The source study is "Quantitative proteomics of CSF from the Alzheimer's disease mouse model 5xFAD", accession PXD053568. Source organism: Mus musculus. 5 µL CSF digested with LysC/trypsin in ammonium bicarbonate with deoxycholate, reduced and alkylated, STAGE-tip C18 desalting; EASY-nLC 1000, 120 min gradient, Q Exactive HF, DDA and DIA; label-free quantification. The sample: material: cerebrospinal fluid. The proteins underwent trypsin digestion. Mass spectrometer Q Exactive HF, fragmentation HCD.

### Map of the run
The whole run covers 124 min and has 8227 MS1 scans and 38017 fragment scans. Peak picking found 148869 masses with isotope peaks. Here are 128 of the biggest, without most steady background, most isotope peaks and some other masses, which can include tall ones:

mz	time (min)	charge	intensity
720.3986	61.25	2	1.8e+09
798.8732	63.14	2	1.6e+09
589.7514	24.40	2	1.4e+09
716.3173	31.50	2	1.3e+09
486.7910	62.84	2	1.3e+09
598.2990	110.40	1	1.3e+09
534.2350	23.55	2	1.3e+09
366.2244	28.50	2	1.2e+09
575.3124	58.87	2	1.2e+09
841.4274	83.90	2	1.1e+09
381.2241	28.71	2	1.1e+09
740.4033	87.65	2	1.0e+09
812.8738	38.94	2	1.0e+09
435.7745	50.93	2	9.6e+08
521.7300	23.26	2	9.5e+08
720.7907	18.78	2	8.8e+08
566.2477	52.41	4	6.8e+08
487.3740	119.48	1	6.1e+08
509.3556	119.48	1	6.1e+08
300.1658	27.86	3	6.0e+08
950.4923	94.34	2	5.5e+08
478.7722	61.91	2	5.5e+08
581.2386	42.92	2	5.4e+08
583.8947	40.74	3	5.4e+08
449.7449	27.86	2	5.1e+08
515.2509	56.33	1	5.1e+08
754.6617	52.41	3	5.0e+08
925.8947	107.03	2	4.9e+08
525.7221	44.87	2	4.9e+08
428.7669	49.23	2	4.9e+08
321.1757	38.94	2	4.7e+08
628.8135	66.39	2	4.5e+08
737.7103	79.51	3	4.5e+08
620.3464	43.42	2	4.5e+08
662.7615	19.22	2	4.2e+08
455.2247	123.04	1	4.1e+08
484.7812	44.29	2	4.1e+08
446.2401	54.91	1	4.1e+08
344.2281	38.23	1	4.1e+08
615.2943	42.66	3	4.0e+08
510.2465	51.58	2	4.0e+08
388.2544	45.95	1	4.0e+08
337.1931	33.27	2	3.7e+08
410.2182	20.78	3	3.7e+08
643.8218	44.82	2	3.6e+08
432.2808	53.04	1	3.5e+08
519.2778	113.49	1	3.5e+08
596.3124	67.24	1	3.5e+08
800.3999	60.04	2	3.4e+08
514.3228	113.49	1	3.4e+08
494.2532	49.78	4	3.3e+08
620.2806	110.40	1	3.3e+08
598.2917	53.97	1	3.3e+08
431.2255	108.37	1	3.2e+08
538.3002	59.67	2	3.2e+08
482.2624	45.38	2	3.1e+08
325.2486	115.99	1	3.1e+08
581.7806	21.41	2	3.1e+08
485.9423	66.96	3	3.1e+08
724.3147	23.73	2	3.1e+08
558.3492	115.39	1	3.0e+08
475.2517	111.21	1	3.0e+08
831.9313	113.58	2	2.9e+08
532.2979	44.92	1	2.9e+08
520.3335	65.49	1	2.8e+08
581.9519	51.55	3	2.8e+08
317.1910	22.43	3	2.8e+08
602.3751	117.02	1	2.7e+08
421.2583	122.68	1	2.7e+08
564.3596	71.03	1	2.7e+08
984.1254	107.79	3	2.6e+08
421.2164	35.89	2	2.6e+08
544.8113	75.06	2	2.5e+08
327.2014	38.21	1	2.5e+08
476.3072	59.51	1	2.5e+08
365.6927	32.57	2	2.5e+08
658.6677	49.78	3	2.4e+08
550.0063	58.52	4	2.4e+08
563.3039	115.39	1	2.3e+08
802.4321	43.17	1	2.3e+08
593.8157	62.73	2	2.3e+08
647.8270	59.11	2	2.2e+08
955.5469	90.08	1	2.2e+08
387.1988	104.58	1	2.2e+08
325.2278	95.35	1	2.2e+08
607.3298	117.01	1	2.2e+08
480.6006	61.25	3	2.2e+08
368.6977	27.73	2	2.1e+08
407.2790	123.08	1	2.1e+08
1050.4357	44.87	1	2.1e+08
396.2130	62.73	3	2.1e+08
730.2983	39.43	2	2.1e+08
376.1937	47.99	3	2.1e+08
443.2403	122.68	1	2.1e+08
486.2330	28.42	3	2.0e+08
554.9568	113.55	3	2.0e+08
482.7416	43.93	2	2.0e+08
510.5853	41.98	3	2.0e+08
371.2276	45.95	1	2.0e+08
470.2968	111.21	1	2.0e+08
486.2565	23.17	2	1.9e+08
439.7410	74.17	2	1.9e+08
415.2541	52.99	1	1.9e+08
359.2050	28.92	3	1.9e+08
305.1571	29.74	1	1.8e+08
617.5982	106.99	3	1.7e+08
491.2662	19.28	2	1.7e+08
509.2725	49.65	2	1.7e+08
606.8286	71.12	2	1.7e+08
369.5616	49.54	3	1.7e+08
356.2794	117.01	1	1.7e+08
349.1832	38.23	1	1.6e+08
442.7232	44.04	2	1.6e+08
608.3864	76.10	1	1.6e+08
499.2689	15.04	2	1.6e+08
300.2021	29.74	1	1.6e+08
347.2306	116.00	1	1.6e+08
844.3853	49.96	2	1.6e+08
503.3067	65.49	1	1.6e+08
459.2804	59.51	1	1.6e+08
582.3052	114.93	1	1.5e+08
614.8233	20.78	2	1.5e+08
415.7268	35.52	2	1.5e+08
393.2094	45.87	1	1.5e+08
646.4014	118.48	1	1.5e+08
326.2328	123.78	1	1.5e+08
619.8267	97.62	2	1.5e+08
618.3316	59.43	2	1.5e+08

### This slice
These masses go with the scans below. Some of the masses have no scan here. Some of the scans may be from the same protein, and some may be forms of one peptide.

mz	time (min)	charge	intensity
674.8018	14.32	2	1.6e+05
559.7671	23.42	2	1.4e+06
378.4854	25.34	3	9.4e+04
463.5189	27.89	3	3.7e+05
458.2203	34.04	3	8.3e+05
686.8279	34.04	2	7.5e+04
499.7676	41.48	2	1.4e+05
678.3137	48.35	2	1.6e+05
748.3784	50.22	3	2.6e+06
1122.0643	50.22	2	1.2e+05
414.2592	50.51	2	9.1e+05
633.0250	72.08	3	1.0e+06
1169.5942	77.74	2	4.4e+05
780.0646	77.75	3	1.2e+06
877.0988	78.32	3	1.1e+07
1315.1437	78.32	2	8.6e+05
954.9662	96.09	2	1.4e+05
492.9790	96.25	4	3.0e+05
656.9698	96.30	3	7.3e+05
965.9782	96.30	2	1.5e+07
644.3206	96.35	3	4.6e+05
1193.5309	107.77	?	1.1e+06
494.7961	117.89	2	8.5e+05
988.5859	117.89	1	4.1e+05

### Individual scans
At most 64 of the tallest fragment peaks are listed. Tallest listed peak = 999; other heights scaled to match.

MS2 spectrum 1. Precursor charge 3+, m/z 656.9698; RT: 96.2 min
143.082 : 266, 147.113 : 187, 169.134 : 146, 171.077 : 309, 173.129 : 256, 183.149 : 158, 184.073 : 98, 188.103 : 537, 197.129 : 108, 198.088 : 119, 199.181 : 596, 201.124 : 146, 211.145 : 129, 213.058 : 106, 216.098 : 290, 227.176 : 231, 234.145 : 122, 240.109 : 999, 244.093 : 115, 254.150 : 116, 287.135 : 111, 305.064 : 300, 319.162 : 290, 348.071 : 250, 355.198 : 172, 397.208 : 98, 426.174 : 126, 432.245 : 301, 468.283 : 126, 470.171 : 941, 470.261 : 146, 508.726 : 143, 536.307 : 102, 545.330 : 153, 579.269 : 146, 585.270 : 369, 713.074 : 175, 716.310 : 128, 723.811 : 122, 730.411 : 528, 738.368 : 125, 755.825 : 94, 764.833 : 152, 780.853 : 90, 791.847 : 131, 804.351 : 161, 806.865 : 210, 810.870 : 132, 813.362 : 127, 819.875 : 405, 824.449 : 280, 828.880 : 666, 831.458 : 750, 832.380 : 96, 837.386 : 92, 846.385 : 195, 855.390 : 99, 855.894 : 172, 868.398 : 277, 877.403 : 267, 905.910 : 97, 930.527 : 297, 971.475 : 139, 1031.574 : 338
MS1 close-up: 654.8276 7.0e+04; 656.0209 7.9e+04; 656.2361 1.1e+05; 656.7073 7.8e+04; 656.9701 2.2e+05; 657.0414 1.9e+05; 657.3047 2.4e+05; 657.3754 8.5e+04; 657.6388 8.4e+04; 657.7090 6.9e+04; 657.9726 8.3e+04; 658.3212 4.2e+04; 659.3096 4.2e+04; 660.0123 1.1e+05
Putative IDs:
1. NTPPILDSDGTYFLYSK plus a calcium ion in place of two protons (+37.947 Da), site not determined - possible, 40%
Peak assignments:
147.113,y1
188.103,a2
198.088,b2-H2O
216.098,b2
234.145,y2
397.208,y3
536.307,internal-PPILD
585.270,y15+++
723.811,y12++
819.875,y14-H2O++
828.880,y14++
868.398,y15-H2O++
877.403,y15++

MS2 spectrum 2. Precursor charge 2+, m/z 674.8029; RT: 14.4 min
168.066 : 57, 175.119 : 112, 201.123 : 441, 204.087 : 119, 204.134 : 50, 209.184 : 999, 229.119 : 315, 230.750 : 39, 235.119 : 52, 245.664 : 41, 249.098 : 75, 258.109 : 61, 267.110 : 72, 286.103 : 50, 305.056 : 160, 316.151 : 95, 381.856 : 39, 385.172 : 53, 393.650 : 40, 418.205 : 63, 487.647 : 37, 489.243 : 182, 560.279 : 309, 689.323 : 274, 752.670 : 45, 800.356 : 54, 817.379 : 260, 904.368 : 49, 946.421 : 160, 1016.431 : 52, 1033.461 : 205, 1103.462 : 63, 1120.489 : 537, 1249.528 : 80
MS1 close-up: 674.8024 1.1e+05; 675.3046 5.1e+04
Putative IDs:
1. VESSEQEAANER - likely, 75%
Peak assignments:
175.119,y1
201.123,a2
229.119,b2
258.109,internal-EQ
316.151,b3
385.172,b4-H2O
418.205,y3
489.243,y4
560.279,y5
689.323,y6
800.356,y7-NH3
817.379,y7
946.421,y8
1016.431,y9-NH3
1033.461,y9
1103.462,y10-NH3
1120.489,y10
1249.528,y11

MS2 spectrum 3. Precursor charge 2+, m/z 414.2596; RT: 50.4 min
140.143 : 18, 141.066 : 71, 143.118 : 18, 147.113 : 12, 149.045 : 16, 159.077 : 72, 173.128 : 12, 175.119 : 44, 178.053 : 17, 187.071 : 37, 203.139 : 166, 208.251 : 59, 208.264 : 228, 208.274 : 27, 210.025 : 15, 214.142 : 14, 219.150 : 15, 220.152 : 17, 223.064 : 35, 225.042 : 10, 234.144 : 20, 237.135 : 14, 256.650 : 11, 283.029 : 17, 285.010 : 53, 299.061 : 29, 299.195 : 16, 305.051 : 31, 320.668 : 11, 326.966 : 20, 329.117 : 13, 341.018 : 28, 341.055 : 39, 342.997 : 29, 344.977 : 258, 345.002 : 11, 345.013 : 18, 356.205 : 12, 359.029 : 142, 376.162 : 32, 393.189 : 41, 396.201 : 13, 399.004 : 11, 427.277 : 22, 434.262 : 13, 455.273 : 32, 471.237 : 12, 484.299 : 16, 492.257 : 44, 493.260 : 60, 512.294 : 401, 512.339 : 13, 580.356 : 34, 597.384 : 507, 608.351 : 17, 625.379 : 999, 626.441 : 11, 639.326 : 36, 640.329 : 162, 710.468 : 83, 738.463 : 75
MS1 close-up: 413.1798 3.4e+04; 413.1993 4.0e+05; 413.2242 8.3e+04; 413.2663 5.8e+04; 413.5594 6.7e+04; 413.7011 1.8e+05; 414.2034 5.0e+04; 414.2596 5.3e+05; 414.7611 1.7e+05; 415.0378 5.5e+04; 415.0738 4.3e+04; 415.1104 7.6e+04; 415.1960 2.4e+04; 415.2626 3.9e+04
Putative IDs:
1. RQAVGLLA - probable, 95%
Peak assignments:
203.139,y2
256.650,b5++
356.205,b3
427.277,a4
455.273,b4
484.299,a5
512.294,b5
597.384,a6
608.351,b6-NH3
625.379,b6
710.468,a7
738.463,b7

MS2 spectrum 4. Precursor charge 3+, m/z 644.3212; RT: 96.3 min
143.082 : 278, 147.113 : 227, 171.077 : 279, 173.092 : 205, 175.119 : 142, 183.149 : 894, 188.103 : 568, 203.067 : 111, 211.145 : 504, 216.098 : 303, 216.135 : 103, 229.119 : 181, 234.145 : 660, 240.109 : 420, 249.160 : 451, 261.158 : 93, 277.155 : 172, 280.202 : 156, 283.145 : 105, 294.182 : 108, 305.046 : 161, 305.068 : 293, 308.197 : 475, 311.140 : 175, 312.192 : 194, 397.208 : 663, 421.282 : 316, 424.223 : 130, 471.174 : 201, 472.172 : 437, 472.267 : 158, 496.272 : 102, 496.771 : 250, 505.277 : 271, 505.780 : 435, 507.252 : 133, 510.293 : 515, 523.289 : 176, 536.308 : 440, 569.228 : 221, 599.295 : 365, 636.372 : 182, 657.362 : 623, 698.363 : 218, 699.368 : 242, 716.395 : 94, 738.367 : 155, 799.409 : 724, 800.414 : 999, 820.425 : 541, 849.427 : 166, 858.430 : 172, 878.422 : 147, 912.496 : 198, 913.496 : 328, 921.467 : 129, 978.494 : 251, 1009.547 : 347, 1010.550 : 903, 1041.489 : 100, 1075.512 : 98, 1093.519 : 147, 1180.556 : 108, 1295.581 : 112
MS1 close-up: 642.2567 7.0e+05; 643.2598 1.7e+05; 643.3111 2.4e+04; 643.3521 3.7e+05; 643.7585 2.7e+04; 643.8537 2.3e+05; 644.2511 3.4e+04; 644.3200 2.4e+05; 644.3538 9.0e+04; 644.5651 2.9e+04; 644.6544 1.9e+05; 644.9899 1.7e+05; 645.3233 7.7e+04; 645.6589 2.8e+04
Putative IDs:
1. NTPPILDSDGTYFLYSK - confident, 99%
Peak assignments:
147.113,y1
188.103,a2
216.098,b2
216.135,y2-H2O
234.145,y2
308.197,internal-PPI
397.208,y3
421.282,internal-PPIL
424.223,internal-YFL
505.277,b5-H2O
510.293,y4
523.289,b5
536.308,internal-PPILD
636.372,b6
657.362,y5
820.425,y6
849.427,y15-H2O++
858.430,y15++
921.467,y7
978.494,y8
1075.512,y9-H2O
1093.519,y9
1180.556,y10
1295.581,y11

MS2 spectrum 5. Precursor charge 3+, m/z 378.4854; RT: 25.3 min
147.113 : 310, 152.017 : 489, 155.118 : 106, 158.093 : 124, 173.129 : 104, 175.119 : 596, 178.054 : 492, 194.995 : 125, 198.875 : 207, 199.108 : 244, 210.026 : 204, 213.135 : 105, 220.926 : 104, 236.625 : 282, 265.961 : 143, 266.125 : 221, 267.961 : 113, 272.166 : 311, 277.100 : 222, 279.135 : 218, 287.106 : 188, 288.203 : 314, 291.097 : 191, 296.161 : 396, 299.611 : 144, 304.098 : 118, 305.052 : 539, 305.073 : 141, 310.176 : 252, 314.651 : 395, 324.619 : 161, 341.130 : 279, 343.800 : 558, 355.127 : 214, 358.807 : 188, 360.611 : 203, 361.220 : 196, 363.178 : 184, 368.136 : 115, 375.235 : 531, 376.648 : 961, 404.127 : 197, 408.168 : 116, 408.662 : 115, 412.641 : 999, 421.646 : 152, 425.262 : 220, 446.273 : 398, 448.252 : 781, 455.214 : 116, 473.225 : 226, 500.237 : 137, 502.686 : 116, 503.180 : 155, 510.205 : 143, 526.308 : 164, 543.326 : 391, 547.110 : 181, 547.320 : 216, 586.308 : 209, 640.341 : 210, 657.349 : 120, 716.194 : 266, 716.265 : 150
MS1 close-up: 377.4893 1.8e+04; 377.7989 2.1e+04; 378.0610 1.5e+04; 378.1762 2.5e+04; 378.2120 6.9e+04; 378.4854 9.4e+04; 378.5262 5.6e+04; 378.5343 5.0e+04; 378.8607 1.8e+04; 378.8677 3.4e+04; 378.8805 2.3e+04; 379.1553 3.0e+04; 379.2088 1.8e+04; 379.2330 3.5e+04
Putative IDs: not identified

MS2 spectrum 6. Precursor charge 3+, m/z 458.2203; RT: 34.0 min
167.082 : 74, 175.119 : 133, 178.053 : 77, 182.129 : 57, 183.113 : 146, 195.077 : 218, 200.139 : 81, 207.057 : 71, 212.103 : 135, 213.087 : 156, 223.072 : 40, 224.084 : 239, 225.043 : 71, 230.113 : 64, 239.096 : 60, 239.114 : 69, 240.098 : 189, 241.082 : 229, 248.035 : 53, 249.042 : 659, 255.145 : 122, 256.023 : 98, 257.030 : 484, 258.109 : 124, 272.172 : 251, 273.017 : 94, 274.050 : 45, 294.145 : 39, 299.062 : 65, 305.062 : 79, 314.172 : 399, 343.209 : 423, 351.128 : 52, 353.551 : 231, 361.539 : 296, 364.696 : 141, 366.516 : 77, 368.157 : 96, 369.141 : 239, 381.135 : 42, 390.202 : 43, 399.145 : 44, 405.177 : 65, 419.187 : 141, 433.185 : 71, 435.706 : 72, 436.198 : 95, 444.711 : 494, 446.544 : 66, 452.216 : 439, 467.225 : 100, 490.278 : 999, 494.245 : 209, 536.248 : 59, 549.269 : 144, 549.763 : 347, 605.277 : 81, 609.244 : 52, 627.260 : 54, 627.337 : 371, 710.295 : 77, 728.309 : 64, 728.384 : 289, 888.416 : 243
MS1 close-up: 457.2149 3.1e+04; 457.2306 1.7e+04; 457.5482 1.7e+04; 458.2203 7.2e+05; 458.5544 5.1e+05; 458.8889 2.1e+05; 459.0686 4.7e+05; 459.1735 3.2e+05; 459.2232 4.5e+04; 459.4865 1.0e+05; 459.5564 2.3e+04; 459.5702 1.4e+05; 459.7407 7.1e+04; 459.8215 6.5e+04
Putative IDs:
1. QEQVC[+57.0215]THFAPR - confident, 99%
Peak assignments:
175.119,y1
230.113,a2
239.114,internal-TH
240.098,b2-H2O
241.082,b2-NH3
255.145,y2-NH3
258.109,b2
272.172,y2
314.172,y5++
343.209,y3
364.696,y6++
368.157,b3-H2O
369.141,b3-NH3
381.135,internal-C[+57.0215]TH-H2O
399.145,internal-C[+57.0215]TH
433.185,b7-H2O++
435.706,y7-H2O++
436.198,y7-NH3++
444.711,y7++
452.216,precursor-H2O+++
467.225,b4-H2O
490.278,y4
494.245,y8++
549.269,y9-H2O++
549.763,y9-NH3++
627.260,b5-H2O
627.337,y5
728.309,b6-H2O
728.384,y6
888.416,y7

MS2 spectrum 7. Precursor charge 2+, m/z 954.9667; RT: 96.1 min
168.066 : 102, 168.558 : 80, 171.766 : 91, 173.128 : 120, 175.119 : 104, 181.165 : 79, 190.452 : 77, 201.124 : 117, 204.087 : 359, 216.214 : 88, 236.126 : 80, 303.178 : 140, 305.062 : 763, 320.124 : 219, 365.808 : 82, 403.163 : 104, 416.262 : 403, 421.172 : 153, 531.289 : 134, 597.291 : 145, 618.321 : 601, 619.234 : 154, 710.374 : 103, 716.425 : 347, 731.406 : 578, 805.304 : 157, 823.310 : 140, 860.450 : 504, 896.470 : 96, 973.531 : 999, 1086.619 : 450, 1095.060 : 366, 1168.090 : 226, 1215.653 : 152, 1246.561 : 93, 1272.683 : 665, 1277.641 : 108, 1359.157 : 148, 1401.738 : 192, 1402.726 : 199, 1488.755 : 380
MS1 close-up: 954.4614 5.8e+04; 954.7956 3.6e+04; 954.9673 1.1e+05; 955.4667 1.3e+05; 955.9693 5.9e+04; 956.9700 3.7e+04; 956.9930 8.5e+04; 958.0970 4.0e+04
Putative IDs:
1. DGFTSEGEILEISDIQR - confident, 99%
Peak assignments:
173.128,internal-IS-CO
175.119,y1
201.124,internal-IS
303.178,y2
320.124,b3
403.163,b4-H2O
416.262,y3
421.172,b4
531.289,y4
618.321,y5
619.234,b6-H2O
731.406,y6
805.304,b8-H2O
823.310,b8
860.450,y7
973.531,y8
1086.619,y9
1215.653,y10
1272.683,y11
1488.755,y13

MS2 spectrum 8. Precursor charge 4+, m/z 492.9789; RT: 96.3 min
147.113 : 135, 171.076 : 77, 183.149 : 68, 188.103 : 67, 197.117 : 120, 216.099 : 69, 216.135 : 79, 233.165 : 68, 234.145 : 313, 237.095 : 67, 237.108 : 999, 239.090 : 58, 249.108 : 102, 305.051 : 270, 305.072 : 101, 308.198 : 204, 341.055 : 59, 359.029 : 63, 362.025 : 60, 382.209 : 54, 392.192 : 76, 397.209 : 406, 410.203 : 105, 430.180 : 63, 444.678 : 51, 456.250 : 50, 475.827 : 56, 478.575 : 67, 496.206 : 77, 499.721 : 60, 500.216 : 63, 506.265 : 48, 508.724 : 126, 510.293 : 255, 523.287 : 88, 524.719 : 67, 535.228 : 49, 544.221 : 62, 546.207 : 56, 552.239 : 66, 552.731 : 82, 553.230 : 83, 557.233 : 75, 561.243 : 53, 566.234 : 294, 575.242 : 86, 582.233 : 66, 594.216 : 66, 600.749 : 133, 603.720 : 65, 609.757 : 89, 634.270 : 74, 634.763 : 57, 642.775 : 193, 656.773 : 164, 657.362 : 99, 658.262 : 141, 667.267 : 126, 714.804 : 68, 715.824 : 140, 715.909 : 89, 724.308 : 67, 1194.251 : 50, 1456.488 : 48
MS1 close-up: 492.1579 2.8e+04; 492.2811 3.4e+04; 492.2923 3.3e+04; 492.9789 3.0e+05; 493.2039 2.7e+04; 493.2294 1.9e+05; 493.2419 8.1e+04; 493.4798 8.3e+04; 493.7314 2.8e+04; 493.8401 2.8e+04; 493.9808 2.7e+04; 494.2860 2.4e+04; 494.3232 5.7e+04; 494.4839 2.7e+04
Against scan 4, this peptide measures about 37.94 Da heavier. Shared peaks include scan 4's b2, b5, y1, y2, y3, y4 and y5.
Putative IDs:
1. NTPPILDSDGTYFLYSK, carrying a calcium ion in place of two protons (+37.947 Da) at an undetermined site - probable, 90%
Peak assignments:
147.113,y1
188.103,a2
216.099,b2
216.135,y2-H2O
234.145,y2
308.198,internal-PPI
382.209,a4
392.192,b4-H2O
397.209,y3
410.203,b4
506.265,b5-NH3
510.293,y4
523.287,b5
557.233,y9-H2O++
566.234,y9++
600.749,y10-H2O++
609.757,y10++
657.362,y5
658.262,y11-H2O++
667.267,y11++
714.804,y12-H2O++

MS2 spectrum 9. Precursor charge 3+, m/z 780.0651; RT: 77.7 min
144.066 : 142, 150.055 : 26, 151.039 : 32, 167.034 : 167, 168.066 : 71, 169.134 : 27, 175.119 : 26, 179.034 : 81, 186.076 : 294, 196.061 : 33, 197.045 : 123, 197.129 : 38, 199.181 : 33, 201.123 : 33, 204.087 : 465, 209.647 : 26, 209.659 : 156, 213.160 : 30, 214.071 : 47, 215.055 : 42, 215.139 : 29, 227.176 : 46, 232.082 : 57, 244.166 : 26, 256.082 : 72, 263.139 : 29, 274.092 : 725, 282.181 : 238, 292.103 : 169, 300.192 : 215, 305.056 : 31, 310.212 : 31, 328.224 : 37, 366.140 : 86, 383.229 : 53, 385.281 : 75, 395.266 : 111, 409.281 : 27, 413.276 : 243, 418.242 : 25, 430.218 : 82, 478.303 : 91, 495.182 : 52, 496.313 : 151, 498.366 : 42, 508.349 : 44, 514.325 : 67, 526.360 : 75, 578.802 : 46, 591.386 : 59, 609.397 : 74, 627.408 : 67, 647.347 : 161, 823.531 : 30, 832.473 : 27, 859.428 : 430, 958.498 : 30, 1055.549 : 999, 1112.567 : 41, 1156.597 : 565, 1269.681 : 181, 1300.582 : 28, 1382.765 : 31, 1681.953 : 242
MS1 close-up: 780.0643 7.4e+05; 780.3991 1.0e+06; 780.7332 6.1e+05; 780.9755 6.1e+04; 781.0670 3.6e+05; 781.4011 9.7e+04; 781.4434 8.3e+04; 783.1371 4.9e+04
Putative IDs:
1. LSVLITPVPDTQAATR with O-linked sugar of composition HexNAc1Hex1NeuAc1 (+656.228 Da) (unlocalised) - probable, 90%
Peak assignments:
144.066,HexNAc fragment
168.066,HexNAc-2H2O
169.134,internal-PV-CO
175.119,y1
186.076,HexNAc-H2O
197.129,internal-PV
199.181,internal-LI-CO
201.123,b2
204.087,HexNAc
213.160,internal-VL
215.139,internal-IT
227.176,internal-LI
274.092,NeuAc-H2O
282.181,b3-H2O
292.103,NeuAc
300.192,b3
310.212,internal-LIT-H2O
328.224,internal-LIT
366.140,HexHexNAc
385.281,a4
395.266,b4-H2O
413.276,b4
418.242,y4
430.218,y8++
498.366,a5
508.349,b5-H2O
526.360,b5
578.802,y11++
609.397,b6-H2O
627.408,b6
647.347,y6
823.531,b8
859.428,y8
958.498,y9
1055.549,y10
1156.597,y11
1269.681,y12
1382.765,y13
1681.953,Y0

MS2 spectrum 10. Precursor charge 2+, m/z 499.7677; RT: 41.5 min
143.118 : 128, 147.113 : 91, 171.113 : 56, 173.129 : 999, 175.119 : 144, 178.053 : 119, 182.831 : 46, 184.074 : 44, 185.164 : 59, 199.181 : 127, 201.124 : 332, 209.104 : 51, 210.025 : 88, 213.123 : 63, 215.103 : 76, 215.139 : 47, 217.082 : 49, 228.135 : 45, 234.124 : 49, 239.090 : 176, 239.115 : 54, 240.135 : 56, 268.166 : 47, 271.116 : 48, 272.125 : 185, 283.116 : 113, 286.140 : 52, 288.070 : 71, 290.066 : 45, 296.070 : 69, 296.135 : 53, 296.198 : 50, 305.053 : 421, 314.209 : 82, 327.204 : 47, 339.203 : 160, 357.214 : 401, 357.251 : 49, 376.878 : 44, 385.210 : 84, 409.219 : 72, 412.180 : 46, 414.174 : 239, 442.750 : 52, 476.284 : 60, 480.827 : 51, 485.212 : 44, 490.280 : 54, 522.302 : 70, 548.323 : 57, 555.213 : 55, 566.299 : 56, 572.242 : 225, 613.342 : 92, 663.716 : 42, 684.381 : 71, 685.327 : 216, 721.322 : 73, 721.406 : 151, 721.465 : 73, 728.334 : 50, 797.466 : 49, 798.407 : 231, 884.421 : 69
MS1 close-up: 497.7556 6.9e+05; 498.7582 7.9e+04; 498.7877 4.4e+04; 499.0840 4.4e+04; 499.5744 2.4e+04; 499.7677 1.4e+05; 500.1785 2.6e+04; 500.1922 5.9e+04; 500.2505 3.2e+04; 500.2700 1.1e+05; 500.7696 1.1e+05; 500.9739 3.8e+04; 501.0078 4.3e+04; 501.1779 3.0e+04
Putative IDs:
1. SILISAHGNS - confident, 99%
Peak assignments:
173.129,a2
201.124,b2
296.135,internal-SAH
296.198,b3-H2O
314.209,b3
409.219,internal-ISAH
414.174,y4
485.212,y5
555.213,y6-NH3
572.242,y6
685.327,y7
798.407,y8

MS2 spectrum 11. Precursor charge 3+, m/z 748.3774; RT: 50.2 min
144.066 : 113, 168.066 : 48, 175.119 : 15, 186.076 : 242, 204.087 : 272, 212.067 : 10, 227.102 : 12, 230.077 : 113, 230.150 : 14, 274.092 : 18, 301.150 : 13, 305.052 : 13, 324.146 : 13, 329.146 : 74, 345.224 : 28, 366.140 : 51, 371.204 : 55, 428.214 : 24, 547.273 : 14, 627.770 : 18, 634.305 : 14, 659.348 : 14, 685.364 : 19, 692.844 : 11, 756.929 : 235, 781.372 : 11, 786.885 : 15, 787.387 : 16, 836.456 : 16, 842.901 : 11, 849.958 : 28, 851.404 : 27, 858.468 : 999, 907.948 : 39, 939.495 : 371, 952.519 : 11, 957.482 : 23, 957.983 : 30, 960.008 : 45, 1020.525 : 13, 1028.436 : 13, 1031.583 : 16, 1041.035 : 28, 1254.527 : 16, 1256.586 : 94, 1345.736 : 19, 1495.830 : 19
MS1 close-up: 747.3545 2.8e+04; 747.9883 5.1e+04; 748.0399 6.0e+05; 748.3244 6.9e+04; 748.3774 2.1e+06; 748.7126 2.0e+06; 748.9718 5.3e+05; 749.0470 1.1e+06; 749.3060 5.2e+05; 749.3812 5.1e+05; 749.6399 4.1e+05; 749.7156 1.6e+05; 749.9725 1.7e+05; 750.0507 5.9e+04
Putative IDs:
1. RVDN[+730.2644]VTPGITLATR - probable, 90%
Peak assignments:
144.066,HexNAc fragment
168.066,HexNAc-2H2O
175.119,y1
186.076,HexNAc-H2O
204.087,HexNAc
230.077,internal-DN
329.146,internal-VDN
366.140,HexHexNAc
371.204,b3
428.214,internal-VDNV
685.364,b6
756.929,Y0++
858.468,Y1++
952.519,b9
960.008,Y2++
1041.035,Y3++

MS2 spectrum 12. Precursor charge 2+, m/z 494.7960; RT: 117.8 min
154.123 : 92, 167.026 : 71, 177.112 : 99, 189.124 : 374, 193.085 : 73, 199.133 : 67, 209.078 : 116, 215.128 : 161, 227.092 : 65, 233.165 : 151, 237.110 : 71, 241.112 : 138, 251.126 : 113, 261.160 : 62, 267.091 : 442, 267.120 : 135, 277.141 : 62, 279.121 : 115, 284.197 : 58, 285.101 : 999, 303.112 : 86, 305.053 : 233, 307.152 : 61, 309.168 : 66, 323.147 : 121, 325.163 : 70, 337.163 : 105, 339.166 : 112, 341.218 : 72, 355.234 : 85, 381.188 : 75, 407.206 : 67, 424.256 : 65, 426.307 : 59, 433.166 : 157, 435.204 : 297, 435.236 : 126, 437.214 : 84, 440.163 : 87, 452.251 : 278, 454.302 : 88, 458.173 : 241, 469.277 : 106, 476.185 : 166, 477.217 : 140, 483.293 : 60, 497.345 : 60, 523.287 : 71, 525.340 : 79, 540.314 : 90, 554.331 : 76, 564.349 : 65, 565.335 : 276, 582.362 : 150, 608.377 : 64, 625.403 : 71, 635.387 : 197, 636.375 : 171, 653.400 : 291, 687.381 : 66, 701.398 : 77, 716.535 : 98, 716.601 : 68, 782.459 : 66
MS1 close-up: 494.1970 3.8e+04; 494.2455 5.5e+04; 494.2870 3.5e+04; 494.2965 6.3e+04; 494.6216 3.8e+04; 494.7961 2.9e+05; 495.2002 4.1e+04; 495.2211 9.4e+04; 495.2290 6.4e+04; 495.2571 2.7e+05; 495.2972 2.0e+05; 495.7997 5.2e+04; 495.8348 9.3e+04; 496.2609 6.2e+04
Putative IDs:
1. QAVGLLAFLG - probable, 85%
Peak assignments:
189.124,y2
284.197,internal-GLL
339.166,b4-NH3
341.218,internal-AVGL
355.234,internal-GLLA
452.251,b5-NH3
469.277,b5
564.349,b6-H2O
565.335,b6-NH3
582.362,b6
625.403,a7
635.387,b7-H2O
636.375,b7-NH3
653.400,b7
782.459,b8-H2O

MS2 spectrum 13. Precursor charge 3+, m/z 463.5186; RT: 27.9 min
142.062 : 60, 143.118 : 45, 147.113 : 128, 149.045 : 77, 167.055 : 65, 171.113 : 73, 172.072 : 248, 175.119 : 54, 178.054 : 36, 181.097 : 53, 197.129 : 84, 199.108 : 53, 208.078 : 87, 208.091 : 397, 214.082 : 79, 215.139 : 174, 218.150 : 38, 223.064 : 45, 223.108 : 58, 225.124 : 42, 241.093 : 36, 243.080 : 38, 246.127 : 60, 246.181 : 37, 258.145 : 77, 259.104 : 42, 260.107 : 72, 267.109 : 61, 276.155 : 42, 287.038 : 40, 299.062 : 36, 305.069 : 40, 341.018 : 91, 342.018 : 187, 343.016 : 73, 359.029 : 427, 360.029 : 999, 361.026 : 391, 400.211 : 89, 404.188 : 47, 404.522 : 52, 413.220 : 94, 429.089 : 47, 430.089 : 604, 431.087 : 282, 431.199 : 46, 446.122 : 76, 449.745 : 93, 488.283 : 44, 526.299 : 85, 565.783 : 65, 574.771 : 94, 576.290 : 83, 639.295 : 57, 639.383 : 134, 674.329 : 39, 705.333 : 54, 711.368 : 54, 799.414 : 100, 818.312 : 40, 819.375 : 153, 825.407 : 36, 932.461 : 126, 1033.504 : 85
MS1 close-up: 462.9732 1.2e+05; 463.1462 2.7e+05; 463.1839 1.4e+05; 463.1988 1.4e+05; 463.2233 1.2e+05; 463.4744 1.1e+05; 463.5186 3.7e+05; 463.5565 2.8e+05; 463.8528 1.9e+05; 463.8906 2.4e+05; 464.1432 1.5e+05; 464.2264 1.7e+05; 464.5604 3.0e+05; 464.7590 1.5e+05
Putative IDs: not identified

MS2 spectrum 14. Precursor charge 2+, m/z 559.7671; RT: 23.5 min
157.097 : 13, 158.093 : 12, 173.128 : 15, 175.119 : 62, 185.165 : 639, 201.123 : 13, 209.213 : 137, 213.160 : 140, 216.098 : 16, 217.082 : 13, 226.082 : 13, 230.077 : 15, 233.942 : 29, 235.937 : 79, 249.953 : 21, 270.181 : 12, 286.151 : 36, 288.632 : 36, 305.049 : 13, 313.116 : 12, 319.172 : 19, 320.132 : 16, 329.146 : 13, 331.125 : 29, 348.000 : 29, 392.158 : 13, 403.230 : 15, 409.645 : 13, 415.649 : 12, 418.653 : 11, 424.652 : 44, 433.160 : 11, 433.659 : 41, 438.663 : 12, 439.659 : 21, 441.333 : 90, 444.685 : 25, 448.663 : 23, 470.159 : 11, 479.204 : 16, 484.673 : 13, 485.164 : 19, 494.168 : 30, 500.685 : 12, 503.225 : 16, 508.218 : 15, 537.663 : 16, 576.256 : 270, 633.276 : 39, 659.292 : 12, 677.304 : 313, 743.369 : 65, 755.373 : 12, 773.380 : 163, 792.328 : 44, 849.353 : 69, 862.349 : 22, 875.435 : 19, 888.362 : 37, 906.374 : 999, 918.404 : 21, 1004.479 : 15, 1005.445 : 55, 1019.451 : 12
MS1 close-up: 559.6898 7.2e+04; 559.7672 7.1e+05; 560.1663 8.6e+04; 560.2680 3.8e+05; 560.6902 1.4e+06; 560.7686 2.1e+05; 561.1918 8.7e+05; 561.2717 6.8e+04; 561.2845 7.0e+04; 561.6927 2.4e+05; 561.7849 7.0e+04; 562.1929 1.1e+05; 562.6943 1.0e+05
Putative IDs:
1. LVGGDTPC[+57.0215]SGR - confident, 99%
Peak assignments:
157.097,internal-VG
158.093,y1-NH3
175.119,y1
185.165,a2
213.160,b2
217.082,internal-DT
230.077,internal-GGD
270.181,b3
288.632,y5++
319.172,y3
329.146,internal-VGGD
331.125,internal-GGDT
444.685,y9-H2O++
479.204,y4
503.225,y10++
576.256,y5
659.292,y6-H2O
677.304,y6
792.328,y7
849.353,y8
888.362,y9-H2O
906.374,y9
1005.445,y10

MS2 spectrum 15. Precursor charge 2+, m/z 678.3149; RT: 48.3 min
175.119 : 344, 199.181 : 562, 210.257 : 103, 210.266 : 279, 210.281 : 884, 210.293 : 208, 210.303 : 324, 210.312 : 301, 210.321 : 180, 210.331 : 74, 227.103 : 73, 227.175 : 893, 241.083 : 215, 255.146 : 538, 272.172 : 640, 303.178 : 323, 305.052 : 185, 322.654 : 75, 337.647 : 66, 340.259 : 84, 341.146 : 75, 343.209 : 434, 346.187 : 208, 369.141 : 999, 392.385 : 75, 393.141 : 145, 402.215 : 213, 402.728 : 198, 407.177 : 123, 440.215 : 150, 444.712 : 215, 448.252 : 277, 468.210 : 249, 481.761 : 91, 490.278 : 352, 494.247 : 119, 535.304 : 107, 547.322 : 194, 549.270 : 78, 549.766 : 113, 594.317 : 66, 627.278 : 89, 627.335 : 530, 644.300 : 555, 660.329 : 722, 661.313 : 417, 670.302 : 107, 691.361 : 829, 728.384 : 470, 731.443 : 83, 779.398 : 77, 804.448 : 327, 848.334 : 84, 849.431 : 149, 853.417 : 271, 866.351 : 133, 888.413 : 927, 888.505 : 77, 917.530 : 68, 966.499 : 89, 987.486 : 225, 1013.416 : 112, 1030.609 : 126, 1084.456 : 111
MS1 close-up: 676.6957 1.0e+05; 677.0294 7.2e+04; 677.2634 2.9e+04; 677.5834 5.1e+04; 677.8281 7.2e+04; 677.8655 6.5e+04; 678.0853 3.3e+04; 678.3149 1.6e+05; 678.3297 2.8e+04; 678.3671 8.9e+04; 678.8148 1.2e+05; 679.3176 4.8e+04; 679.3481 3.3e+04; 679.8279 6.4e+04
Relative to scan 6, the neutral mass is about 17.02 Da lighter. The peaks in common include that scan's y2, y3, y4, y5, y6, y7, y7++ and y8++. Moved by the same mass: scan 6's b2 to 241.083.
Putative IDs:
1. [-17.0265]-QEQVC[+57.0215]THFAPR - confident, 99%
Peak assignments:
175.119,y1
241.083,b2
255.146,y2-NH3
272.172,y2
341.146,a3
343.209,y3
369.141,b3
440.215,a4
444.712,y7++
468.210,b4
490.278,y4
494.247,y8++
549.270,y9-H2O++
549.766,y9-NH3++
627.335,y5
728.384,y6
848.334,b7-H2O
866.351,b7
888.413,y7
987.486,y8
1013.416,b8
1084.456,b9

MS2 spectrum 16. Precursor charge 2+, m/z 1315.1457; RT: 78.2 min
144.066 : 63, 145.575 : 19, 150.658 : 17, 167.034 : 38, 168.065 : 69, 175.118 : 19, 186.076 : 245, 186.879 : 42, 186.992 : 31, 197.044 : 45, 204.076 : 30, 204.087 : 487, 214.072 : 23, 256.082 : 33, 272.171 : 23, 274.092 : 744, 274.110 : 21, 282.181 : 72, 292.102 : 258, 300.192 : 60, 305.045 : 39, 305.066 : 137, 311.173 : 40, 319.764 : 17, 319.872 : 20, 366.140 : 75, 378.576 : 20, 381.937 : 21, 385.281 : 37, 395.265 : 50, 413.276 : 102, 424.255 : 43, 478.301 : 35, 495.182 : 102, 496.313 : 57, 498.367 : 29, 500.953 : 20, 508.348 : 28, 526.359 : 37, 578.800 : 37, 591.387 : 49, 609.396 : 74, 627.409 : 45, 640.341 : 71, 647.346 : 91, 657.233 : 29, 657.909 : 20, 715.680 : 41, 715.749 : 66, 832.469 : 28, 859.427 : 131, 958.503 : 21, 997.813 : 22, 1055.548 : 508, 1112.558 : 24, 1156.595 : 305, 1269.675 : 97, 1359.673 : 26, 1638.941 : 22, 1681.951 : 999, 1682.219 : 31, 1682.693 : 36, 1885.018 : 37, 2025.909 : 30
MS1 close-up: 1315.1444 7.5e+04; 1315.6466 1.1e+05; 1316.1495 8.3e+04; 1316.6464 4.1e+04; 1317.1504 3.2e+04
Putative IDs:
1. LSVLITPVPDTQAATR + O-linked sugar of composition HexNAc1Hex1NeuAc2 (+947.323 Da) (site open) - probable, 90%
Peak assignments:
144.066,HexNAc fragment
168.065,HexNAc-2H2O
175.118,y1
186.076,HexNAc-H2O
204.087,HexNAc
274.092,NeuAc-H2O
282.181,b3-H2O
292.102,NeuAc
300.192,b3
366.140,HexHexNAc
385.281,a4
395.265,b4-H2O
413.276,b4
498.367,a5
508.348,b5-H2O
526.359,b5
578.800,y11++
609.396,b6-H2O
627.409,b6
647.346,y6
657.233,HexHexNAcNeuAc
859.427,y8
958.503,y9
1055.548,y10
1156.595,y11
1269.675,y12
1681.951,Y0
1885.018,Y1

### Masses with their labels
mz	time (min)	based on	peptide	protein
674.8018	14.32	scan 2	VESSEQEAANER (uncertain)	-
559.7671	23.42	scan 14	LVGGDTPC[+57.0215]SGR	Cd5l
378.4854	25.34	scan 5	unknown	-
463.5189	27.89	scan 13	unknown	-
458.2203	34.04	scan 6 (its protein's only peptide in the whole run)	QEQVC[+57.0215]THFAPR	Adgrb2 (rests on one peptide)
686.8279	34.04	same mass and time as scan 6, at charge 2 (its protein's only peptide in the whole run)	QEQVC[+57.0215]THFAPR	Adgrb2 (rests on one peptide)
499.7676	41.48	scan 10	SILISAHGNS	Bpgm
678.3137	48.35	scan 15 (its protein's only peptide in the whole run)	[-17.0265]-QEQVC[+57.0215]THFAPR	Adgrb2 (rests on one peptide)
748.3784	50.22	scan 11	RVDN[+730.2644]VTPGITLATR	Cx3cl1
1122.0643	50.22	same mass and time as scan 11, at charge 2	RVDN[+730.2644]VTPGITLATR	Cx3cl1
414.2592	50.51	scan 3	RQAVGLLA	Cx3cl1
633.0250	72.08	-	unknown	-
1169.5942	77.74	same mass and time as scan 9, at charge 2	LSVLITPVPDTQAATR and O-linked sugar of composition HexNAc1Hex1NeuAc1 (+656.228 Da), position not fixed by the fragments	Cx3cl1
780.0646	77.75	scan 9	LSVLITPVPDTQAATR with O-linked sugar of composition HexNAc1Hex1NeuAc1 (+656.228 Da) (unlocalised)	Cx3cl1
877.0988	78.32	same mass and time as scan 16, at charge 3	LSVLITPVPDTQAATR and O-linked sugar of composition HexNAc1Hex1NeuAc2 (+947.323 Da), position not fixed by the fragments	Cx3cl1
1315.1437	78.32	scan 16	LSVLITPVPDTQAATR, carrying O-linked sugar of composition HexNAc1Hex1NeuAc2 (+947.323 Da) at an undetermined site	Cx3cl1
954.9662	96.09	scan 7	DGFTSEGEILEISDIQR	Iglon5
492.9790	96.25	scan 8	NTPPILDSDGTYFLYSK and a calcium ion in place of two protons (+37.947 Da), position not fixed by the fragments	Ig gamma-3 chain C region (P03987)
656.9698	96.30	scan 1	NTPPILDSDGTYFLYSK, carrying a calcium ion in place of two protons (+37.947 Da) at an undetermined site (only a guess)	Ig gamma-3 chain C region (P03987), if the peptide is right
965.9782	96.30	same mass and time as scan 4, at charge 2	NTPPILDSDGTYFLYSK	Ig gamma-3 chain C region (P03987)
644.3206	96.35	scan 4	NTPPILDSDGTYFLYSK	Ig gamma-3 chain C region (P03987)
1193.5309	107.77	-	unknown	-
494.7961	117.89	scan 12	QAVGLLAFLG	Cx3cl1
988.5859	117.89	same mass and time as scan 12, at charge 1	QAVGLLAFLG	Cx3cl1

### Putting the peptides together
- Scans 3, 9, 11, 12 and 16: 4 peptides of Fractalkine (Cx3cl1, O35188). These scans cover residues 106-119 and 322-348 of its 395 residues.